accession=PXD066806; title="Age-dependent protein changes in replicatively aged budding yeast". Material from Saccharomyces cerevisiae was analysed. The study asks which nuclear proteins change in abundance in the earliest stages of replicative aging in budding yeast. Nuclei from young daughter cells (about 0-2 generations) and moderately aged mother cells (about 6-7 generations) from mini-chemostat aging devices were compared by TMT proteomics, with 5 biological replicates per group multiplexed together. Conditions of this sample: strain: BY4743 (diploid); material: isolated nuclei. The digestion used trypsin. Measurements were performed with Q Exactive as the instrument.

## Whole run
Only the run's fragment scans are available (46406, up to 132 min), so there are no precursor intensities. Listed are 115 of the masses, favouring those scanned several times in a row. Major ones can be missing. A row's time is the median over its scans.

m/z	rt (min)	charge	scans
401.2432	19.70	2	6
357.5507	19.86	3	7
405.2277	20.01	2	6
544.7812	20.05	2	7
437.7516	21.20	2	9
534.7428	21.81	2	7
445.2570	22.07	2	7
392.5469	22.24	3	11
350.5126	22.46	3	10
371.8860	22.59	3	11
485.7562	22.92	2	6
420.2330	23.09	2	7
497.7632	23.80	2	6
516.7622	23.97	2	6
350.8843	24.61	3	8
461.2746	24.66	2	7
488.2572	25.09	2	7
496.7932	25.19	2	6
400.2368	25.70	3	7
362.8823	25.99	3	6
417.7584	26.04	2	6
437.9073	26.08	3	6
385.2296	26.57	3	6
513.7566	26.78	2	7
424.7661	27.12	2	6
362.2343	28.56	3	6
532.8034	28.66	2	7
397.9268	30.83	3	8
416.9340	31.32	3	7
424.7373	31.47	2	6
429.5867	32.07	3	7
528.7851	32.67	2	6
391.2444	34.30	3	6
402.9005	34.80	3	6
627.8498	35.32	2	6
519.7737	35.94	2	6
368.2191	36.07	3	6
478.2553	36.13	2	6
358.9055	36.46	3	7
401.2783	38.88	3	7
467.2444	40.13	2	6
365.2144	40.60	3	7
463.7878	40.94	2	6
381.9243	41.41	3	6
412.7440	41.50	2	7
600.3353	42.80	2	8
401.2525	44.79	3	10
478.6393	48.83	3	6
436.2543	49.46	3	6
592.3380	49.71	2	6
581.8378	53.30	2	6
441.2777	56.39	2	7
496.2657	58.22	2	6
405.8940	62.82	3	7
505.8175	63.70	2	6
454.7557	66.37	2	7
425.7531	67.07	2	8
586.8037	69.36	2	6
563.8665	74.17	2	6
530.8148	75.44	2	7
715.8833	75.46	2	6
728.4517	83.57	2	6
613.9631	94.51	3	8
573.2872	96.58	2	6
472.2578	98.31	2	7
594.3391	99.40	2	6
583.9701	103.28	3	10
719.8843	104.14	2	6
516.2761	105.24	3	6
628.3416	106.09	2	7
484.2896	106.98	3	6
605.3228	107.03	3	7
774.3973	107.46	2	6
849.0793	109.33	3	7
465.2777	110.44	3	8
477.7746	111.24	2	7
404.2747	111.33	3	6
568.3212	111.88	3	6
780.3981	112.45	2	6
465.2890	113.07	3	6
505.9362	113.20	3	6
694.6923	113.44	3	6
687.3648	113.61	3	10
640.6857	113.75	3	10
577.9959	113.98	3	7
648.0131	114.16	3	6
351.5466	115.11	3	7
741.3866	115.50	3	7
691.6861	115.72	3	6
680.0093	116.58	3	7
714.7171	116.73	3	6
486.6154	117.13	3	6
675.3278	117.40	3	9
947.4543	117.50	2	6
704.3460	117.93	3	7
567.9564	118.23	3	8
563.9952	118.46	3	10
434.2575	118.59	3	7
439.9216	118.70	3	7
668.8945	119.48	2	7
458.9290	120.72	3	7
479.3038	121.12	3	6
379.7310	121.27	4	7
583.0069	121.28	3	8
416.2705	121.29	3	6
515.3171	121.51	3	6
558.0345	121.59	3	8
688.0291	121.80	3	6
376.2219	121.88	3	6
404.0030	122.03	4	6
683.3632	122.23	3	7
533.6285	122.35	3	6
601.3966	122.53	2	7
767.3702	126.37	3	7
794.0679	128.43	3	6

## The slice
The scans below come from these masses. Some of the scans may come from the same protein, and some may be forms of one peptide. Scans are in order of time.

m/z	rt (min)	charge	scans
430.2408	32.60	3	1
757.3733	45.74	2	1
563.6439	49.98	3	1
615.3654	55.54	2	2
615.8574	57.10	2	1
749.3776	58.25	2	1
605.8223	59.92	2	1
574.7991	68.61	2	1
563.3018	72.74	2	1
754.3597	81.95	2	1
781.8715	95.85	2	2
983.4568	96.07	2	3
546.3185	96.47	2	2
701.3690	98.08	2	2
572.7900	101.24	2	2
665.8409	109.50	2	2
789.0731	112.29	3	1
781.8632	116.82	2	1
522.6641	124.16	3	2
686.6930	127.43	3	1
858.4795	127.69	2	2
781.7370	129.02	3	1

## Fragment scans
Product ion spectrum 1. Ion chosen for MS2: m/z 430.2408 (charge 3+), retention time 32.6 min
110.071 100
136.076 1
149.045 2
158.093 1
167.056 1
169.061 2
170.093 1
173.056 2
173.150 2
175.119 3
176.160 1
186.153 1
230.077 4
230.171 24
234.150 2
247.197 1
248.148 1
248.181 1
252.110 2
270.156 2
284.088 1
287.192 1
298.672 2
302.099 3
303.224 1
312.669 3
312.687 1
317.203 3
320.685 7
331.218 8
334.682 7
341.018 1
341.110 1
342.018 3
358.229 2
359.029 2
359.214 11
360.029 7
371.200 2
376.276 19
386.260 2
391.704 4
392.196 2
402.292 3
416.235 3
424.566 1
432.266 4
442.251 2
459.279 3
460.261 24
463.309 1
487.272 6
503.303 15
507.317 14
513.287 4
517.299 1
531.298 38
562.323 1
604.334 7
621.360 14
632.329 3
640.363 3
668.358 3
Fragment assignments: y1 +K(+229.16) = 376.276, y2 +M = 507.317, y3 +N = 621.360, b1 +(+229.16)-E = 359.214, b2 +T = 460.261, b3 +A = 531.298, b4 +H = 668.358, b4²⁺ = 334.682, b5²⁺ +N = 391.704, y3-NH3 = 604.334, y4-NH3²⁺ = 371.200, b2-H2O = 442.251, b3-H2O = 513.287, a1 = 331.218, a2 = 432.266, a3 = 503.303, a4 = 640.363, prec-NH3³⁺ = 424.566, HN internal = 252.110, Imm-H = 110.071, tag ion = 230.171
Best match: (+229.16)-ETAHNMK(+229.16) (99%)
Source protein: Elongation factor 2 (EFT1, P32324)

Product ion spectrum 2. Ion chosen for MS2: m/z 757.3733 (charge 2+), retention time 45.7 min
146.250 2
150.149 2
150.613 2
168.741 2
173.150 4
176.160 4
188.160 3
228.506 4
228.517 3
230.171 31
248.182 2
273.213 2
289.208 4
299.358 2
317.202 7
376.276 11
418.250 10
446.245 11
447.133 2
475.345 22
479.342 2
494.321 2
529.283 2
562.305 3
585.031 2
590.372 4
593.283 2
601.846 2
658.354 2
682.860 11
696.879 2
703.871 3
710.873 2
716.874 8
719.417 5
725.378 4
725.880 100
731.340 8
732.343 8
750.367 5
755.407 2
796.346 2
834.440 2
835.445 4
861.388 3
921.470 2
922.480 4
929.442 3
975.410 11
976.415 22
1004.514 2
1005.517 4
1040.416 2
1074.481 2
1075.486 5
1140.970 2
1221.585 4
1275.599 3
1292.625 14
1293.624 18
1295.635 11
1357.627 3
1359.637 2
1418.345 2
Fragment assignments: y1 +K(+229.16) = 376.276, y2 +V = 475.345, y3 +D = 590.372, y4 +E = 719.417, y5 +D = 834.440, y6 +S = 921.470, b1 +(+229.16)-S = 317.202, b2 +E = 446.245, b3 +M(+15.99) = 593.283, y7-CH4SO = 1004.514, b3-CH4SO = 529.283, b5-CH4SO = 731.340, b7-CH4SO = 975.410, b8-CH4SO = 1074.481, a1 = 289.208, a2 = 418.250, prec-CH4SO²⁺ = 725.378, tag ion = 230.171
Best match: (+229.16)-SEM(+15.99)SDEDVK(+229.16) (99%)
Source protein: Elongation factor 2 (EFT1, P32324)

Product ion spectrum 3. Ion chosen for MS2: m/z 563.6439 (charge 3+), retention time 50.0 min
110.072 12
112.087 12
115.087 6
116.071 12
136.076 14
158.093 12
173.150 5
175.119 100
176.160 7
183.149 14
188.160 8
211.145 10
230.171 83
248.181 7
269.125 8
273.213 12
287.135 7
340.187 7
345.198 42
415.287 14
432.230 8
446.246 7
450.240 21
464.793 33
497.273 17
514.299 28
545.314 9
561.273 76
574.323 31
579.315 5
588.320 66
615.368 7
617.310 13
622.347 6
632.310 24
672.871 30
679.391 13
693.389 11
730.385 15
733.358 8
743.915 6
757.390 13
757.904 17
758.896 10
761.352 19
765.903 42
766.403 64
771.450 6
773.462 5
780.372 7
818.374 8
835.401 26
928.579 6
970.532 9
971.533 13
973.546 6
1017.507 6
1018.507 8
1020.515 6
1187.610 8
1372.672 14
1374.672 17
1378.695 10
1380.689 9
Fragment assignments: y1 +R = 175.119, y4 +PLE = 514.299, y6 +GK(+229.16) = 928.579, y6²⁺ = 464.793, y9²⁺ +DAE = 622.347, y10²⁺ +T = 672.871, b1 +(+229.16)-D = 345.198, b2 +T = 446.246, b3 +D = 561.273, b4 +A = 632.310, b5 +E = 761.352, b6 +G = 818.374, b7²⁺ +K(+229.16) = 588.320, b9²⁺ +PL = 693.389, b10²⁺ +E = 757.904, y1-NH3 = 158.093, y2-NH3 = 287.135, y4-NH3 = 497.273, b7-H2O²⁺ = 579.315, a5 = 733.358, PL-CO internal = 183.149, PL internal = 211.145, PLE internal = 340.187, GK(+229.16) internal = 415.287, AEGK(+229.16) internal = 615.368, Imm-R-NH3 = 112.087, tag ion = 230.171
Best match: (+229.16)-DTDAEGK(+229.16)PLER (99%)
Source protein: Elongation factor 2 (EFT1, P32324)

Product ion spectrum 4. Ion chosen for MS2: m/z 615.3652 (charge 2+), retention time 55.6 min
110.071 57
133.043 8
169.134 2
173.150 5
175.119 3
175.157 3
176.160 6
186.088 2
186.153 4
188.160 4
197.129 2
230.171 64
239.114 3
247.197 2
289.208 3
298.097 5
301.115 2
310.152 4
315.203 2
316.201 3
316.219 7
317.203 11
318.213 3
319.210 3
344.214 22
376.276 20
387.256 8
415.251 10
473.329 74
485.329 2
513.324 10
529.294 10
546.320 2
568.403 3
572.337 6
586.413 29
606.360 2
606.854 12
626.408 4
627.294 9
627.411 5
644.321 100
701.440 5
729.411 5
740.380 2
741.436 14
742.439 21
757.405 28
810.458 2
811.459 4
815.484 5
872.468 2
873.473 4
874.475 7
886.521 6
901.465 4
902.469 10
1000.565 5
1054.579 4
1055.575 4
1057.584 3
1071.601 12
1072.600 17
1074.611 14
Fragment assignments: y1 +K(+229.16) = 376.276, y2 +P = 473.329, y3 +L = 586.413, y4 +D = 701.440, y5 +N = 815.484, y6 +A = 886.521, b1 +(+229.16)-N = 344.214, b2 +A = 415.251, b3 +N = 529.294, b4 +D = 644.321, b5 +L = 757.405, y3-H2O = 568.403, b4-NH3 = 627.294, b5-NH3 = 740.380, a1 = 316.219, a2 = 387.256, a5 = 729.411, prec-H2O²⁺ = 606.360, prec-NH3²⁺ = 606.854, AN internal = 186.088, AND internal = 301.115, tag ion = 230.171
Best match: (+229.16)-NANDLPK(+229.16) (99%)
Source protein: Elongation factor 2 (EFT1, P32324)

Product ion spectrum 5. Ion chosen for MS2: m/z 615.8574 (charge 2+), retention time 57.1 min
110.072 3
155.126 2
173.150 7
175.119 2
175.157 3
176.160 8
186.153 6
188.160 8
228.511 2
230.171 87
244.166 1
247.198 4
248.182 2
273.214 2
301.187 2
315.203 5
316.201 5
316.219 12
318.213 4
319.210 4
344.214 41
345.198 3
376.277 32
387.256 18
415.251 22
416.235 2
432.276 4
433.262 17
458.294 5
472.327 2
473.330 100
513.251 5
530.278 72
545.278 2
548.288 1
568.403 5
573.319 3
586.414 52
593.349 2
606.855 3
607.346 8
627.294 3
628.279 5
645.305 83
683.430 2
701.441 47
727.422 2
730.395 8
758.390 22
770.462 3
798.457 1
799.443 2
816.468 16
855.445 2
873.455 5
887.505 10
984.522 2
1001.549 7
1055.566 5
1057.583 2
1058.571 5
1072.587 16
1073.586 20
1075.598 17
Compared with scan 4, the neutral mass is about 0.98 Da heavier. Recurring here: that scan's b1, b2, y1, y2, y3 and y4. Shifted by that mass: that scan's b3 to 530.278, b4 to 645.305, b5 to 758.390, y5 to 816.468, y6 to 887.505.
Fragment assignments: y1 +K(+229.16) = 376.277, y2 +P = 473.330, y3 +L = 586.414, y4 +D = 701.441, y5 +N(+0.98) = 816.468, y6 +A = 887.505, b1 +(+229.16)-N = 344.214, b2 +A = 415.251, b3 +N(+0.98) = 530.278, b4 +D = 645.305, b5 +L = 758.390, b6 +P = 855.445, y3-H2O = 568.403, y4-H2O = 683.430, y5-H2O = 798.457, y5-NH3 = 799.443, b3-NH3 = 513.251, b4-H2O = 627.294, b4-NH3 = 628.279, a1 = 316.219, a2 = 387.256, a5 = 730.395, prec-H2O²⁺ = 606.855, prec-NH3²⁺ = 607.346, tag ion = 230.171
Best match: (+229.16)-NAN(+0.98)DLPK(+229.16) (99%)
Source protein: Elongation factor 2 (EFT1, P32324)

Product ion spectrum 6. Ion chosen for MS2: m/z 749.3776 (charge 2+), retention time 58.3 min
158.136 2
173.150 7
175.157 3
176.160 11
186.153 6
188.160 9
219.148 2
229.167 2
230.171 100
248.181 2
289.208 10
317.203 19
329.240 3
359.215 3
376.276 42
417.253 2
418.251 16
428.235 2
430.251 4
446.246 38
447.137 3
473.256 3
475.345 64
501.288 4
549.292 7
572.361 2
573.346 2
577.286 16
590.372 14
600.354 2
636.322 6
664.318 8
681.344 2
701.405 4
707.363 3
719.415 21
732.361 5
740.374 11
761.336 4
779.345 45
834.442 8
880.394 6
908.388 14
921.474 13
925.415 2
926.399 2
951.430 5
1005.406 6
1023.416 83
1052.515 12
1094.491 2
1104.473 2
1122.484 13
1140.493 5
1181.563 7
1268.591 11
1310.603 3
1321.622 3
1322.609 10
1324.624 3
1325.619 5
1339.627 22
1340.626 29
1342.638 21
Against scan 2, this peptide measures about 15.99 Da lighter. Recurring here: that scan's b1, b2, y1, y2, y3, y4, y5 and y6. Moved by the same mass: scan 2's b3 to 577.286.
Fragment assignments: y1 +K(+229.16) = 376.276, y2 +V = 475.345, y3 +D = 590.372, y4 +E = 719.415, y5 +D = 834.442, y6 +S = 921.474, y7 +M = 1052.515, y8 +E = 1181.563, b1 +(+229.16)-S = 317.203, b2 +E = 446.246, b3 +M = 577.286, b4 +S = 664.318, b5 +D = 779.345, b6 +E = 908.388, b7 +D = 1023.416, b8 +V = 1122.484, y3-H2O = 572.361, y3-NH3 = 573.346, y4-H2O = 701.405, b2-H2O = 428.235, b5-H2O = 761.336, b7-H2O = 1005.406, b8-H2O = 1104.473, a1 = 289.208, a2 = 418.251, a3 = 549.292, a4 = 636.322, a6 = 880.394, a8 = 1094.491, prec-H2O²⁺ = 740.374, SDED internal = 447.137, tag ion = 230.171
Best match: (+229.16)-SEMSDEDVK(+229.16) (99%)
Source protein: Elongation factor 2 (EFT1, P32324)

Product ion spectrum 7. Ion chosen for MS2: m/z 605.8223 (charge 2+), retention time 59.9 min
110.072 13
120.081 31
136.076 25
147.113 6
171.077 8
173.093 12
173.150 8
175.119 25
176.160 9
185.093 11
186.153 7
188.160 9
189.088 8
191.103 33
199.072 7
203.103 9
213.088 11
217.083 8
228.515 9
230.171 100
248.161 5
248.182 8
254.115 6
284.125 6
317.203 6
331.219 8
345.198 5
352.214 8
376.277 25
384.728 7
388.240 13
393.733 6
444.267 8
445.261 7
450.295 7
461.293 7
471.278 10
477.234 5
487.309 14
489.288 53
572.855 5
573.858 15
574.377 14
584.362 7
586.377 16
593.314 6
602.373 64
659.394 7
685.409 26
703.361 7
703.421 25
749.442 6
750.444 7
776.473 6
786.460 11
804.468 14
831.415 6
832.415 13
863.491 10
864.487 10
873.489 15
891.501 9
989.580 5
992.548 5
Fragment assignments: y2 +TA = 191.103, b1 +(+229.16)-T = 331.219, b2 +G = 388.240, b3 +T = 489.288, b4 +L = 602.373, b5 +T = 703.421, b6 +T = 804.468, b7 +S = 891.501, y2-H2O = 173.093, b3-H2O = 471.278, b4-H2O = 584.362, b5-H2O = 685.409, b6-H2O = 786.460, b7-H2O = 873.489, a3 = 461.293, a4 = 574.377, a6 = 776.473, tag ion = 230.171
Best match: (+229.16)-TGTLTTSETA (99%)
Source protein: Elongation factor 2 (EFT1, P32324)

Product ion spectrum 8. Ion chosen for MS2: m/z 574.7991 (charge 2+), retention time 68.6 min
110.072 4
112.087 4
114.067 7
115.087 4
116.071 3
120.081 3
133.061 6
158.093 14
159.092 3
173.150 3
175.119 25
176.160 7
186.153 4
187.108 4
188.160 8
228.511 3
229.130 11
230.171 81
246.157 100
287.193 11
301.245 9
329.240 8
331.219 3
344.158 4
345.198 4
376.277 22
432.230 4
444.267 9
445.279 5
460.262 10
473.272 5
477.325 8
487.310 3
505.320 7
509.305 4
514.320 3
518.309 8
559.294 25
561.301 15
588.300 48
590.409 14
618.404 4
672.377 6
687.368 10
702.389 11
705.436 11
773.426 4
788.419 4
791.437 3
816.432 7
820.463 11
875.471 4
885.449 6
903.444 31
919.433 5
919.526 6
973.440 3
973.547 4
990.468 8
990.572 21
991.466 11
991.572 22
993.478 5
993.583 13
Fragment assignments: y1 +R = 175.119, y2 +A = 246.157, y5 +VTD = 561.301, b1 +(+229.16)-G = 287.193, b2 +W = 473.272, b3 +D = 588.300, b4 +V = 687.368, b5 +T = 788.419, b6 +D = 903.444, y1-NH3 = 158.093, y2-NH3 = 229.130, y3-NH3 = 344.158, a2 = 445.279, Imm-R-NH3 = 112.087, Imm-W = 159.092, tag ion = 230.171
Best match: (+229.16)-GWDVTDAR (99%)
Source protein: Elongation factor 2 (EFT1, P32324)

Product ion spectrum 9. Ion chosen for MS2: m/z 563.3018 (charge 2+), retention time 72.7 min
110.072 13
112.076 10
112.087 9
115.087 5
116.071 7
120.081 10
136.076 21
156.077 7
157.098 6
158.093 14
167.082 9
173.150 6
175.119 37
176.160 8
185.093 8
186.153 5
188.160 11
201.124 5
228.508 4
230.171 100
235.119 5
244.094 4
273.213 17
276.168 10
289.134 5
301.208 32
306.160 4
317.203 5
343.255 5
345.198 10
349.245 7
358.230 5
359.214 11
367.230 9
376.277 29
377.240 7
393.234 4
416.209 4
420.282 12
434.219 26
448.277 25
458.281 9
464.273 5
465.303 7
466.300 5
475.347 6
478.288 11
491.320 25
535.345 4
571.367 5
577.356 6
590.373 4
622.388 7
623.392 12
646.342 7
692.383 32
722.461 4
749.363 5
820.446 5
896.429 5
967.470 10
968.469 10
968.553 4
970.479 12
Fragment assignments: y1 +R = 175.119, y2 +M = 306.160, y3 +Q = 434.219, y6 +TVD = 749.363, b1 +(+229.16)-F = 377.240, b2 +T = 478.288, b3 +V = 577.356, b4 +D = 692.383, b5 +Q = 820.446, y1-NH3 = 158.093, y2-NH3 = 289.134, y3-H2O = 416.209, a1 = 349.245, Imm-R-NH3 = 112.087, Imm-F = 120.081, tag ion = 230.171
Best match: (+229.16)-FTVDQMR (99%)
Source protein: Elongation factor 2 (EFT1, P32324)

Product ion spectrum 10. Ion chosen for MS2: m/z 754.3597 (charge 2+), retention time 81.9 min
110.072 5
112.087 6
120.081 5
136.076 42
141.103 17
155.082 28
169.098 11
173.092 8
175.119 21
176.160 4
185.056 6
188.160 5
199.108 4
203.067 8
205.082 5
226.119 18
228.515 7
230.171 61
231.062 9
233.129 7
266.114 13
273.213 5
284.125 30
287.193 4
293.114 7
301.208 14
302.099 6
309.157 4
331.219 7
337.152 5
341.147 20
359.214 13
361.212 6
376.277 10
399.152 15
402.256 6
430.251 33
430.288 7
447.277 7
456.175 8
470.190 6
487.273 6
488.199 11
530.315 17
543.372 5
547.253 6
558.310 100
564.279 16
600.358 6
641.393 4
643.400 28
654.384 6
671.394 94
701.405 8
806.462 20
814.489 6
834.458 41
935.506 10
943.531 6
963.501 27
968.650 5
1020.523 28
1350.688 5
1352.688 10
Fragment assignments: y2 +DA = 205.082, y5 +PAD = 488.199, b1 +(+229.16)-A = 301.208, b2 +E = 430.251, b3 +Q = 558.310, b4 +L = 671.394, b5 +Y = 834.458, b6 +E = 963.501, b7 +G = 1020.523, y3-H2O = 302.099, y5-H2O = 470.190, a1 = 273.213, a2 = 402.256, a3 = 530.315, a4 = 643.400, a5 = 806.462, a6 = 935.506, PA-CO internal = 141.103, GP internal = 155.082, PA internal = 169.098, DD-CO internal = 203.067, GPA internal = 226.119, DD internal = 231.062, EGP-H2O internal = 266.114, EGP internal = 284.125, YE internal = 293.114, GPAD internal = 341.147, PADD internal = 399.152, Imm-Y = 136.076, tag ion = 230.171
Best match: (+229.16)-AEQLYEGPADDA (99%)
Source protein: Elongation factor 2 (EFT1, P32324)

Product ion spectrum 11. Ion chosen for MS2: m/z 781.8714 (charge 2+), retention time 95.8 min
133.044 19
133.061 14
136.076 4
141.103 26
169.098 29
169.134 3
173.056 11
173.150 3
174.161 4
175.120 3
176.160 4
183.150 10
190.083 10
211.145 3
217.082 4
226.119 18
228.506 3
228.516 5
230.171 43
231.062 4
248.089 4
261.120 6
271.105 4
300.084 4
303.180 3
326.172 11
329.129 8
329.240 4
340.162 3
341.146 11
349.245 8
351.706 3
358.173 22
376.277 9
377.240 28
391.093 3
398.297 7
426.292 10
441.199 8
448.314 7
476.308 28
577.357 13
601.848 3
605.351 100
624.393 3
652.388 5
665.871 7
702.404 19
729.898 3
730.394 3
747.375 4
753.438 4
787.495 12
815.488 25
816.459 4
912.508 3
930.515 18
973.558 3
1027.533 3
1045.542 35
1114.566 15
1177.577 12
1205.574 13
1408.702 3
Fragment assignments: y1 +N = 133.061, y2 +G = 190.083, y3 +A = 261.120, y4 +P = 358.173, b1 +(+229.16)-F = 377.240, b2 +V = 476.308, b3 +E = 605.351, b4 +P = 702.404, b5 +I = 815.488, b6 +D = 930.515, b7 +D = 1045.542, b8 +C(+57.02) = 1205.574, y2-NH3 = 173.056, y4-H2O = 340.162, y4-NH3 = 341.146, b6-H2O = 912.508, b7-H2O = 1027.533, a1 = 349.245, a2 = 448.314, a3 = 577.357, a5 = 787.495, a8 = 1177.577, PA-CO internal = 141.103, PA internal = 169.098, PI-CO internal = 183.150, PI internal = 211.145, PAG internal = 226.119, DD internal = 231.062, VEP internal = 326.172, C(+57.02)PA internal = 329.129, DDC(+57.02) internal = 391.093, PIDD internal = 441.199, Imm-C(cam) = 133.044, tag ion = 230.171
Best match: (+229.16)-FVEPIDDC(+57.02)PAGN (99%)
Source protein: Elongation factor 2 (EFT1, P32324)

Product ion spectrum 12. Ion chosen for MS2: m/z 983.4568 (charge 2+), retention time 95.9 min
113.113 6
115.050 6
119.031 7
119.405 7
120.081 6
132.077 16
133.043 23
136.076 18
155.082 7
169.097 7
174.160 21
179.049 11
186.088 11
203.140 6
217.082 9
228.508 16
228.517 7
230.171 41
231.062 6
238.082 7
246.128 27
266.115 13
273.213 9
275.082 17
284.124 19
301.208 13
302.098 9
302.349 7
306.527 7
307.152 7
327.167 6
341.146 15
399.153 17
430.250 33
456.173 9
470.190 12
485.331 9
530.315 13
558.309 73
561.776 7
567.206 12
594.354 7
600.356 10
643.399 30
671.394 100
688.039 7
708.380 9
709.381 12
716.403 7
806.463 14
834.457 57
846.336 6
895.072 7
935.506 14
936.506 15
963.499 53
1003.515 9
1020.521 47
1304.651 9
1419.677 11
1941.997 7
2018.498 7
Compared with scan 10, this peptide measures about 458.19 Da heavier. Shared peaks include scan 10's b1, b2, b3, b4, b5, b6 and b7.
Fragment assignments: y2 +IA = 203.140, b1 +(+229.16)-A = 301.208, b2 +E = 430.250, b3 +Q = 558.309, b4 +L = 671.394, b5 +Y = 834.457, b6 +E = 963.499, b7 +G = 1020.521, a1 = 273.213, a3 = 530.315, a4 = 643.399, a5 = 806.463, a6 = 935.506, GP internal = 155.082, PA internal = 169.097, AN internal = 186.088, DD internal = 231.062, EGP-H2O internal = 266.115, NC(+57.02) internal = 275.082, EGP internal = 284.124, ADD internal = 302.098, GPAD internal = 341.146, PADD internal = 399.153, PADDA internal = 470.190, Imm-C(cam) = 133.043, Imm-Y = 136.076, tag ion = 230.171, a6 13C = 936.506
Best match: (+229.16)-AEQLYEGPADDANC(+57.02)IA (99%)
Source protein: Elongation factor 2 (EFT1, P32324)

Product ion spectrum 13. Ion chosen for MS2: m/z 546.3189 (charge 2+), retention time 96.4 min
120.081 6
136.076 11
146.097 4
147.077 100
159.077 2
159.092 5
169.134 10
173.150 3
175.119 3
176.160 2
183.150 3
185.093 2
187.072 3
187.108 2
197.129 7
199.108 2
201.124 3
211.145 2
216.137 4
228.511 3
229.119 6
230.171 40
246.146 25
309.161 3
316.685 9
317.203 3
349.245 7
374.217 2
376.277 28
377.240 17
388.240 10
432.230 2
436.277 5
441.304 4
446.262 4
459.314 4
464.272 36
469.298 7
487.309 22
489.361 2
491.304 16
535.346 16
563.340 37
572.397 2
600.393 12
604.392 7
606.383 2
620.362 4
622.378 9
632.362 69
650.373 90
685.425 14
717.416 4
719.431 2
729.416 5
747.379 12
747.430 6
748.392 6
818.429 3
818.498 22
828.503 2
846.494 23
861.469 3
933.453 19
Fragment assignments: y1 +Q = 147.077, y2 +V = 246.146, b1 +(+229.16)-F = 377.240, b2 +S = 464.272, b3 +V = 563.340, b4 +S = 650.373, b5 +P = 747.430, b6 +V = 846.494, y2-NH3 = 229.119, b2-H2O = 446.262, b4-H2O = 632.362, b5-H2O = 729.416, a1 = 349.245, a2 = 436.277, a3 = 535.346, a4 = 622.378, a5 = 719.431, a6 = 818.498, PV-CO internal = 169.134, SP internal = 185.093, SV internal = 187.108, PV internal = 197.129, Imm-F = 120.081, tag ion = 230.171
Best match: (+229.16)-FSVSPVVQ (99%)
Source protein: Elongation factor 2 (EFT1, P32324)

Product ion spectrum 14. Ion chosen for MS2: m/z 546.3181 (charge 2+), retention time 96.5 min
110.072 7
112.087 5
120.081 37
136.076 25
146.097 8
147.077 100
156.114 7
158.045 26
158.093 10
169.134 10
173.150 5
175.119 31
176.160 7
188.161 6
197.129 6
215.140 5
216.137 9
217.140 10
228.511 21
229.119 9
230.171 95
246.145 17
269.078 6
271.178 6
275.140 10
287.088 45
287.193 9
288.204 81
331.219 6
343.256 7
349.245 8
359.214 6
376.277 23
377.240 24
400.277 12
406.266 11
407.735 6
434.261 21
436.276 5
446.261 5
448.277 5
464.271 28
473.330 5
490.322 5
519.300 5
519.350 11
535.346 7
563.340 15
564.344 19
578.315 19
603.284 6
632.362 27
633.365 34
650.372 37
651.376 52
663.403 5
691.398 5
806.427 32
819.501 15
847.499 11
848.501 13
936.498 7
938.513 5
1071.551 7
Same precursor as scan 13 and at about the same time. Recurring here: that scan's b1, b2, b3, b4, y1 and y2.
Fragment assignments: y1 +Q = 147.077, y2 +V = 246.145, b1 +(+229.16)-F = 377.240, b2 +S = 464.271, b3 +V = 563.340, b4 +S = 650.372, y2-NH3 = 229.119, b2-H2O = 446.261, b4-H2O = 632.362, a1 = 349.245, a2 = 436.276, a3 = 535.346, Imm-F = 120.081, tag ion = 230.171
Best match: (+229.16)-FSVSPVVQ (99%)
Source protein: Elongation factor 2 (EFT1, P32324)

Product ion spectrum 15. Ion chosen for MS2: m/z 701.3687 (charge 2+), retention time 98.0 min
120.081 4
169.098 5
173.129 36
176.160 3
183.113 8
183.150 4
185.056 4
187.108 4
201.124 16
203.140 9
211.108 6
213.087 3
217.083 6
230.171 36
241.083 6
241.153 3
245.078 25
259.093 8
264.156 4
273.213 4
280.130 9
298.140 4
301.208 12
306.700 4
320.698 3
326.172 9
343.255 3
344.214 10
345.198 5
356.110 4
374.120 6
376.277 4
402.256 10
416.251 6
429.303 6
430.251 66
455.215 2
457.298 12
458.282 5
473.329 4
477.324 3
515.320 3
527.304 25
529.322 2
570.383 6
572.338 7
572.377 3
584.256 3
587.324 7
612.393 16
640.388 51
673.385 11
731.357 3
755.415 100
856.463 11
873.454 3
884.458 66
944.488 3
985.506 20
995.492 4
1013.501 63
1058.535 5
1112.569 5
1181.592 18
Fragment assignments: y2 +LA = 203.140, b1 +(+229.16)-A = 301.208, b2 +E = 430.251, b3 +P = 527.304, b4 +I = 640.388, b5 +D = 755.415, b6 +E = 884.458, b7 +E = 1013.501, b8 +V = 1112.569, b7-H2O = 995.492, b9-H2O = 1181.592, a1 = 273.213, a2 = 402.256, a4 = 612.393, a6 = 856.463, a7 = 985.506, VS-H2O internal = 169.098, SL-CO internal = 173.129, SL-H2O internal = 183.113, VS internal = 187.108, SL internal = 201.124, DE-CO internal = 217.083, EE-H2O internal = 241.083, DE internal = 245.078, EE internal = 259.093, PID internal = 326.172, DEE-H2O internal = 356.110, DEE internal = 374.120, EPID internal = 455.215, PIDEE internal = 584.256, tag ion = 230.171
Best match: (+229.16)-AEPIDEEVSLA (99%)
Source protein: Elongation factor 2 (EFT1, P32324)

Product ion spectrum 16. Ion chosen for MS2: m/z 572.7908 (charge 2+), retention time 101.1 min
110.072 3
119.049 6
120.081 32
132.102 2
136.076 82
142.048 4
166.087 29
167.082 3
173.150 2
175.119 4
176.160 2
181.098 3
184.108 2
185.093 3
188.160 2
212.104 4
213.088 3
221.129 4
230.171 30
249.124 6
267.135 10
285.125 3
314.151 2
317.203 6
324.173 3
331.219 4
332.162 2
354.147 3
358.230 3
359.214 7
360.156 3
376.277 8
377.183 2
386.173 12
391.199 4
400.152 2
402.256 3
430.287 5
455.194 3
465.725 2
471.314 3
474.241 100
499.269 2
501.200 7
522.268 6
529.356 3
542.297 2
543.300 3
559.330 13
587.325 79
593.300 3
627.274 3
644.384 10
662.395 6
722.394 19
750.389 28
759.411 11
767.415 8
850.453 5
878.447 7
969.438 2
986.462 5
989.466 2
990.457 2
Fragment assignments: y1 +F = 166.087, y2 +T = 267.135, b1 +(+229.16)-E = 359.214, b2 +D = 474.241, b3 +L = 587.325, b4 +Y = 750.389, b5 +Q = 878.447, y2-H2O = 249.124, y3-H2O = 377.183, a1 = 331.219, a3 = 559.330, a4 = 722.394, a5 = 850.453, Imm-F = 120.081, Imm-Y = 136.076, tag ion = 230.171
Best match: (+229.16)-EDLYQTF (98%)
Source protein: Elongation factor 2 (EFT1, P32324)

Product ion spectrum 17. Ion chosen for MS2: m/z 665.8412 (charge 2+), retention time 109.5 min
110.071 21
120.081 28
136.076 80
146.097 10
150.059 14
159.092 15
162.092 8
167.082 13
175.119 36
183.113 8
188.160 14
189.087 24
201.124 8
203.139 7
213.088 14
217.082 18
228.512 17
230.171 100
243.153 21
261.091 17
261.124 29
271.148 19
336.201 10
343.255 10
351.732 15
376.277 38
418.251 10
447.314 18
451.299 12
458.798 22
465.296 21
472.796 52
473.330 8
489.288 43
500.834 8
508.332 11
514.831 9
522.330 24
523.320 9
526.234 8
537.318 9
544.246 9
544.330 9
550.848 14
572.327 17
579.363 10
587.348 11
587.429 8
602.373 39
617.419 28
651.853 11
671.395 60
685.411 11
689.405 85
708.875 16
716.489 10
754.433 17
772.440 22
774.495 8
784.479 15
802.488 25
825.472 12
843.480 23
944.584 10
Fragment assignments: y1 +M = 150.059, b2 +(+229.16)-ST = 418.251, b3 +A = 489.288, b4 +I = 602.373, b5 +S = 689.405, b6 +L = 802.488, y2-H2O = 261.091, b5-H2O = 671.395, b6-H2O = 784.479, a6 = 774.495, Imm-Y = 136.076, tag ion = 230.171
Best match: (+229.16)-STAISLYSEM (99%)
Source protein: Elongation factor 2 (EFT1, P32324)

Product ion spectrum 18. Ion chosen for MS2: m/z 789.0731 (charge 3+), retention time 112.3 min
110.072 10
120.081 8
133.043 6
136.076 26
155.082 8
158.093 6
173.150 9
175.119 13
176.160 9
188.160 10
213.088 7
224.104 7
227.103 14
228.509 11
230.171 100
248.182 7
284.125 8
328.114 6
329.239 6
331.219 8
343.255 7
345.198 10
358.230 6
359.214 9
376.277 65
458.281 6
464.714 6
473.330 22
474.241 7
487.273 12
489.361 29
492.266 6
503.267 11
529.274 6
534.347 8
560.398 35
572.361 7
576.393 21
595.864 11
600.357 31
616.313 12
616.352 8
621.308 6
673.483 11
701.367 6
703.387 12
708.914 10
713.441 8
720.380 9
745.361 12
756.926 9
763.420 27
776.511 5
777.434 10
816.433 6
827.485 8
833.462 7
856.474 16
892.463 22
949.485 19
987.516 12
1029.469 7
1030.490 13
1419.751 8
Fragment assignments: y1 +K(+229.16) = 376.277, y2 +I = 489.361, y3 +A = 560.398, y4 +I = 673.483, b1 +(+229.16)-E = 359.214, b2 +Q = 487.273, b3 +L = 600.357, b4 +Y = 763.420, b5 +E = 892.463, b6 +G = 949.485, y9-NH3²⁺ = 616.313, a1 = 331.219, a3 = 572.361, EGP internal = 284.125, Imm-C(cam) = 133.043, Imm-Y = 136.076, tag ion = 230.171
Best match: (+229.16)-EQLYEGPADDANC(+57.02)IAIK(+229.16) (99%)
Source protein: Elongation factor 2 (EFT1, P32324)

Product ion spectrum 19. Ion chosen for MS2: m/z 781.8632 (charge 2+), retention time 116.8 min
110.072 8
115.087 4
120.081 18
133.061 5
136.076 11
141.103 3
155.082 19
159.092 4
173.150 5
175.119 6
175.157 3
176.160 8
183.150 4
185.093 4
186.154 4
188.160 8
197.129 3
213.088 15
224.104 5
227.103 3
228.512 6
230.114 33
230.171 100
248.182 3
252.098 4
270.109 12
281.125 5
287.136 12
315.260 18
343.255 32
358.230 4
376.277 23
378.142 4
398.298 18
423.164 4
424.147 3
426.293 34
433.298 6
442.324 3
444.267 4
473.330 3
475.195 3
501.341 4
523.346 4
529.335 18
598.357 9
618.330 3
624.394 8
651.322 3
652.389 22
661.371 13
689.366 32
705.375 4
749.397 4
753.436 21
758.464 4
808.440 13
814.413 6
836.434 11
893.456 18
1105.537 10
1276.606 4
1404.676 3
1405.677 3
Fragment assignments: y1 +N = 133.061, y2 +P = 230.114, y3 +G = 287.136, b1 +(+229.16)-I = 343.255, b2 +W = 529.335, b3 +C(+57.02) = 689.366, b4 +F = 836.434, b5 +G = 893.456, b7 +PD = 1105.537, b9 +GN = 1276.606, y2-NH3 = 213.088, y3-NH3 = 270.109, a1 = 315.260, a2 = 501.341, a3 = 661.371, a4 = 808.440, Imm-F = 120.081, Imm-W = 159.092, tag ion = 230.171
Best match: (+229.16)-IWC(+57.02)FGPDGNGPN (99%)
Source protein: Elongation factor 2 (EFT1, P32324)

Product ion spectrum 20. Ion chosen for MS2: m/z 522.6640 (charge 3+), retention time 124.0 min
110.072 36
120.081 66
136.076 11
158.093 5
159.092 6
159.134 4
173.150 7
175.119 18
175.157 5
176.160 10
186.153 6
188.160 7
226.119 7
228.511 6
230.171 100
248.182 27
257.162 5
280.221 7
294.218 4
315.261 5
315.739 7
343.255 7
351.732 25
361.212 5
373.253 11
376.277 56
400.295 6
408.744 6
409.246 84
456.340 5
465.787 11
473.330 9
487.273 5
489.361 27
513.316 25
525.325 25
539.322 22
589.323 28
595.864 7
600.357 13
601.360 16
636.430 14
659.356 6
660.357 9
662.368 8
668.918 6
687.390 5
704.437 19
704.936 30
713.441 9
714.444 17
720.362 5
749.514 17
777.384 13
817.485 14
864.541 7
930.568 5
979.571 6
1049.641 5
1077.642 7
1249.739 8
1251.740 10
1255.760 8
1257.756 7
Fragment assignments: y1 +K(+229.16) = 376.277, y2 +I = 489.361, y3 +F = 636.430, y4 +L = 749.514, y5 +D = 864.541, y6 +D = 979.571, b1²⁺ +(+229.16)-K(+229.16) = 294.218, b2²⁺ +D = 351.732, b3 +D = 817.485, b3²⁺ = 409.246, b4 +L = 930.568, b4²⁺ = 465.787, b5 +F = 1077.642, b5²⁺ = 539.322, b6²⁺ +I = 595.864, a5 = 1049.641, Imm-F = 120.081, tag ion = 230.171
Best match: (+229.16)-K(+229.16)DDLFIK(+229.16) (99%)
Source protein: Elongation factor 2 (EFT1, P32324)

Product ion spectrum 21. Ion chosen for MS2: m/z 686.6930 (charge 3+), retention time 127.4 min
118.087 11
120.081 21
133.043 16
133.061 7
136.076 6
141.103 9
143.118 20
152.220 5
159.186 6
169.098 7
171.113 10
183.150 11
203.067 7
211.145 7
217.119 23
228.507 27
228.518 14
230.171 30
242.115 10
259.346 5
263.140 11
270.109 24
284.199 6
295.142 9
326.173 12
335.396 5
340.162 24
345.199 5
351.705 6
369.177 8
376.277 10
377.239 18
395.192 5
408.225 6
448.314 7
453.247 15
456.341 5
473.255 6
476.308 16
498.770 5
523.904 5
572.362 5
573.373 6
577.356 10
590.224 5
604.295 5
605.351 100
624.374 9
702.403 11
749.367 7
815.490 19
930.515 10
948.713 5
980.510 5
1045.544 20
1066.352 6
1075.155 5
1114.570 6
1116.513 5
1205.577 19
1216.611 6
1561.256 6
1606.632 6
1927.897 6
Relative to scan 11, the neutral mass is about 495.33 Da heavier. The peaks in common include that scan's b1, b2, b3, b4, b5, b6, b7 and b8.
Fragment assignments: y1 +V = 118.087, b1 +(+229.16)-F = 377.239, b2 +V = 476.308, b3 +E = 605.351, b4 +P = 702.403, b5 +I = 815.490, b6 +D = 930.515, b7 +D = 1045.544, b8 +C(+57.02) = 1205.577, a2 = 448.314, a3 = 577.356, IIG internal = 284.199, VEP internal = 326.173, PAGN internal = 340.162, PAGNI internal = 453.247, Imm-F = 120.081, Imm-C(cam) = 133.043, tag ion = 230.171
Best match: (+229.16)-FVEPIDDC(+57.02)PAGNIIGLV (99%)
Source protein: Elongation factor 2 (EFT1, P32324)

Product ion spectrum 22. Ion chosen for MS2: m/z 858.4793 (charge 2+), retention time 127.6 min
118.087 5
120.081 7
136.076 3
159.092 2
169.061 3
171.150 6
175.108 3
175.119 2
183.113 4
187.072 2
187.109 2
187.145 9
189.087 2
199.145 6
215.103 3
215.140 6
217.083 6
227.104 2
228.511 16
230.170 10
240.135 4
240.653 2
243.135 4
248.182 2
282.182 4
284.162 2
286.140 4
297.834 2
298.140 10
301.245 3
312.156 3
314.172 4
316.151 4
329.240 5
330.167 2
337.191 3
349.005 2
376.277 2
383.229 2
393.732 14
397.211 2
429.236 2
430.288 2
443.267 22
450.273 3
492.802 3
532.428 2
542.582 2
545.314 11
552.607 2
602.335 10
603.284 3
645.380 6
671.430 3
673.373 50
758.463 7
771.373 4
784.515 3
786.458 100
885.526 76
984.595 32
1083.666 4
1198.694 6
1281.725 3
Fragment assignments: y1 +V = 118.087, y2 +G = 175.108, b1 +(+229.16)-V = 329.240, b2 +T = 430.288, b3 +D = 545.314, b4 +G = 602.335, b5 +A = 673.373, b6 +L = 786.458, b7 +V = 885.526, b8 +V = 984.595, b9 +V = 1083.666, b10 +D = 1198.694, y3-H2O = 286.140, b11-H2O = 1281.725, a1 = 301.245, a5 = 645.380, a6 = 758.463, EG-H2O internal = 169.061, VV-CO internal = 171.150, EG internal = 187.072, VD-CO internal = 187.109, TI-CO internal = 187.145, TD-CO internal = 189.087, VV internal = 199.145, VD internal = 215.103, TI internal = 215.140, TD internal = 217.083, IE internal = 243.135, VDT-H2O internal = 298.140, DTI-H2O internal = 312.156, VVD internal = 314.172, VDT internal = 316.151, DTI internal = 330.167, VDTI internal = 429.236, tag ion = 230.170
Best match: (+229.16)-VTDGALVVVDTIEGV (99%)
Source protein: Elongation factor 2 (EFT1, P32324)

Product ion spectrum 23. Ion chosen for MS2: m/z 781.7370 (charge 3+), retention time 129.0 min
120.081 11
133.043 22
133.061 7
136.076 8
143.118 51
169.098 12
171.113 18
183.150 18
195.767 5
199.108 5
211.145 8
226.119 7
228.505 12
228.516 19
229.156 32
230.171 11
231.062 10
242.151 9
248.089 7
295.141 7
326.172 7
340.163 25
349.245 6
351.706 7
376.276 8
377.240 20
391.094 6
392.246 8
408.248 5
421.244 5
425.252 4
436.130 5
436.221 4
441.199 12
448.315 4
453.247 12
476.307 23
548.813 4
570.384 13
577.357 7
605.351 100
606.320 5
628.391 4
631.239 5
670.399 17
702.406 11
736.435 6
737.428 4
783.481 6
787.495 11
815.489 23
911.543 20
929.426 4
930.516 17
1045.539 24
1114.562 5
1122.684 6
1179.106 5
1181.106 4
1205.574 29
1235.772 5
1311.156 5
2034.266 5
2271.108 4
Relative to scan 21, the neutral mass is about 285.13 Da heavier. Shared peaks include scan 21's b1, b2, b3, b4, b5, b6, b7 and b8.
Fragment assignments: b1 +(+229.16)-F = 377.240, b2 +V = 476.307, b3 +E = 605.351, b4 +P = 702.406, b5 +I = 815.489, b6 +D = 930.516, b7 +D = 1045.539, b8 +C(+57.02) = 1205.574, a1 = 349.245, a2 = 448.315, a3 = 577.357, a5 = 787.495, PAG internal = 226.119, VEP internal = 326.172, PAGN internal = 340.163, DDC(+57.02) internal = 391.094, PIDD internal = 441.199, PAGNI internal = 453.247, Imm-F = 120.081, Imm-C(cam) = 133.043, tag ion = 230.171
Best match: (+229.16)-FVEPIDDC(+57.02)PAGNIIGLVGID (90%)
Source protein: Elongation factor 2 (EFT1, P32324)

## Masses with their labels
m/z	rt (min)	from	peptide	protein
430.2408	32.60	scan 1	(+229.16)-ETAHNMK(+229.16)	EFT1
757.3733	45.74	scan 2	(+229.16)-SEM(+15.99)SDEDVK(+229.16)	EFT1
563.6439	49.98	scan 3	(+229.16)-DTDAEGK(+229.16)PLER	EFT1
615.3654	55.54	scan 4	(+229.16)-NANDLPK(+229.16)	EFT1
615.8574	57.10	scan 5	(+229.16)-NAN(+0.98)DLPK(+229.16)	EFT1
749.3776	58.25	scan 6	(+229.16)-SEMSDEDVK(+229.16)	EFT1
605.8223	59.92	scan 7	(+229.16)-TGTLTTSETA	EFT1
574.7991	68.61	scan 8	(+229.16)-GWDVTDAR	EFT1
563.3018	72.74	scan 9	(+229.16)-FTVDQMR	EFT1
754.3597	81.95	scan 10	(+229.16)-AEQLYEGPADDA	EFT1
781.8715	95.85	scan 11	(+229.16)-FVEPIDDC(+57.02)PAGN	EFT1
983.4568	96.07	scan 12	(+229.16)-AEQLYEGPADDANC(+57.02)IA	EFT1
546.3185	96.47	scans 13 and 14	(+229.16)-FSVSPVVQ	EFT1
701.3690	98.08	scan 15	(+229.16)-AEPIDEEVSLA	EFT1
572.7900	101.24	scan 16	(+229.16)-EDLYQTF	EFT1
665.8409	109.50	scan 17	(+229.16)-STAISLYSEM	EFT1
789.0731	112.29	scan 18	(+229.16)-EQLYEGPADDANC(+57.02)IAIK(+229.16)	EFT1
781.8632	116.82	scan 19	(+229.16)-IWC(+57.02)FGPDGNGPN	EFT1
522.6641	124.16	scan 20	(+229.16)-K(+229.16)DDLFIK(+229.16)	EFT1
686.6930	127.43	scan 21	(+229.16)-FVEPIDDC(+57.02)PAGNIIGLV	EFT1
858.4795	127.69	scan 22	(+229.16)-VTDGALVVVDTIEGV	EFT1
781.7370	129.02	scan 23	(+229.16)-FVEPIDDC(+57.02)PAGNIIGLVGID	EFT1

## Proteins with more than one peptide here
- Scans 1, 2, 3, 4, 5, 6, 7, 8, 9, 10, 11, 12, 13, 14, 15, 16, 17, 18, 19, 20, 21, 22 and 23: 20 peptides of Elongation factor 2 (EFT1, P32324). These scans cover residues 4-10, 72-87, 121-135, 172-178, 261-271, 353-370, 423-429, 441-460, 466-479, 483-490, 497-503, 590-600, 624-631 and 633-644 of its 842 residues.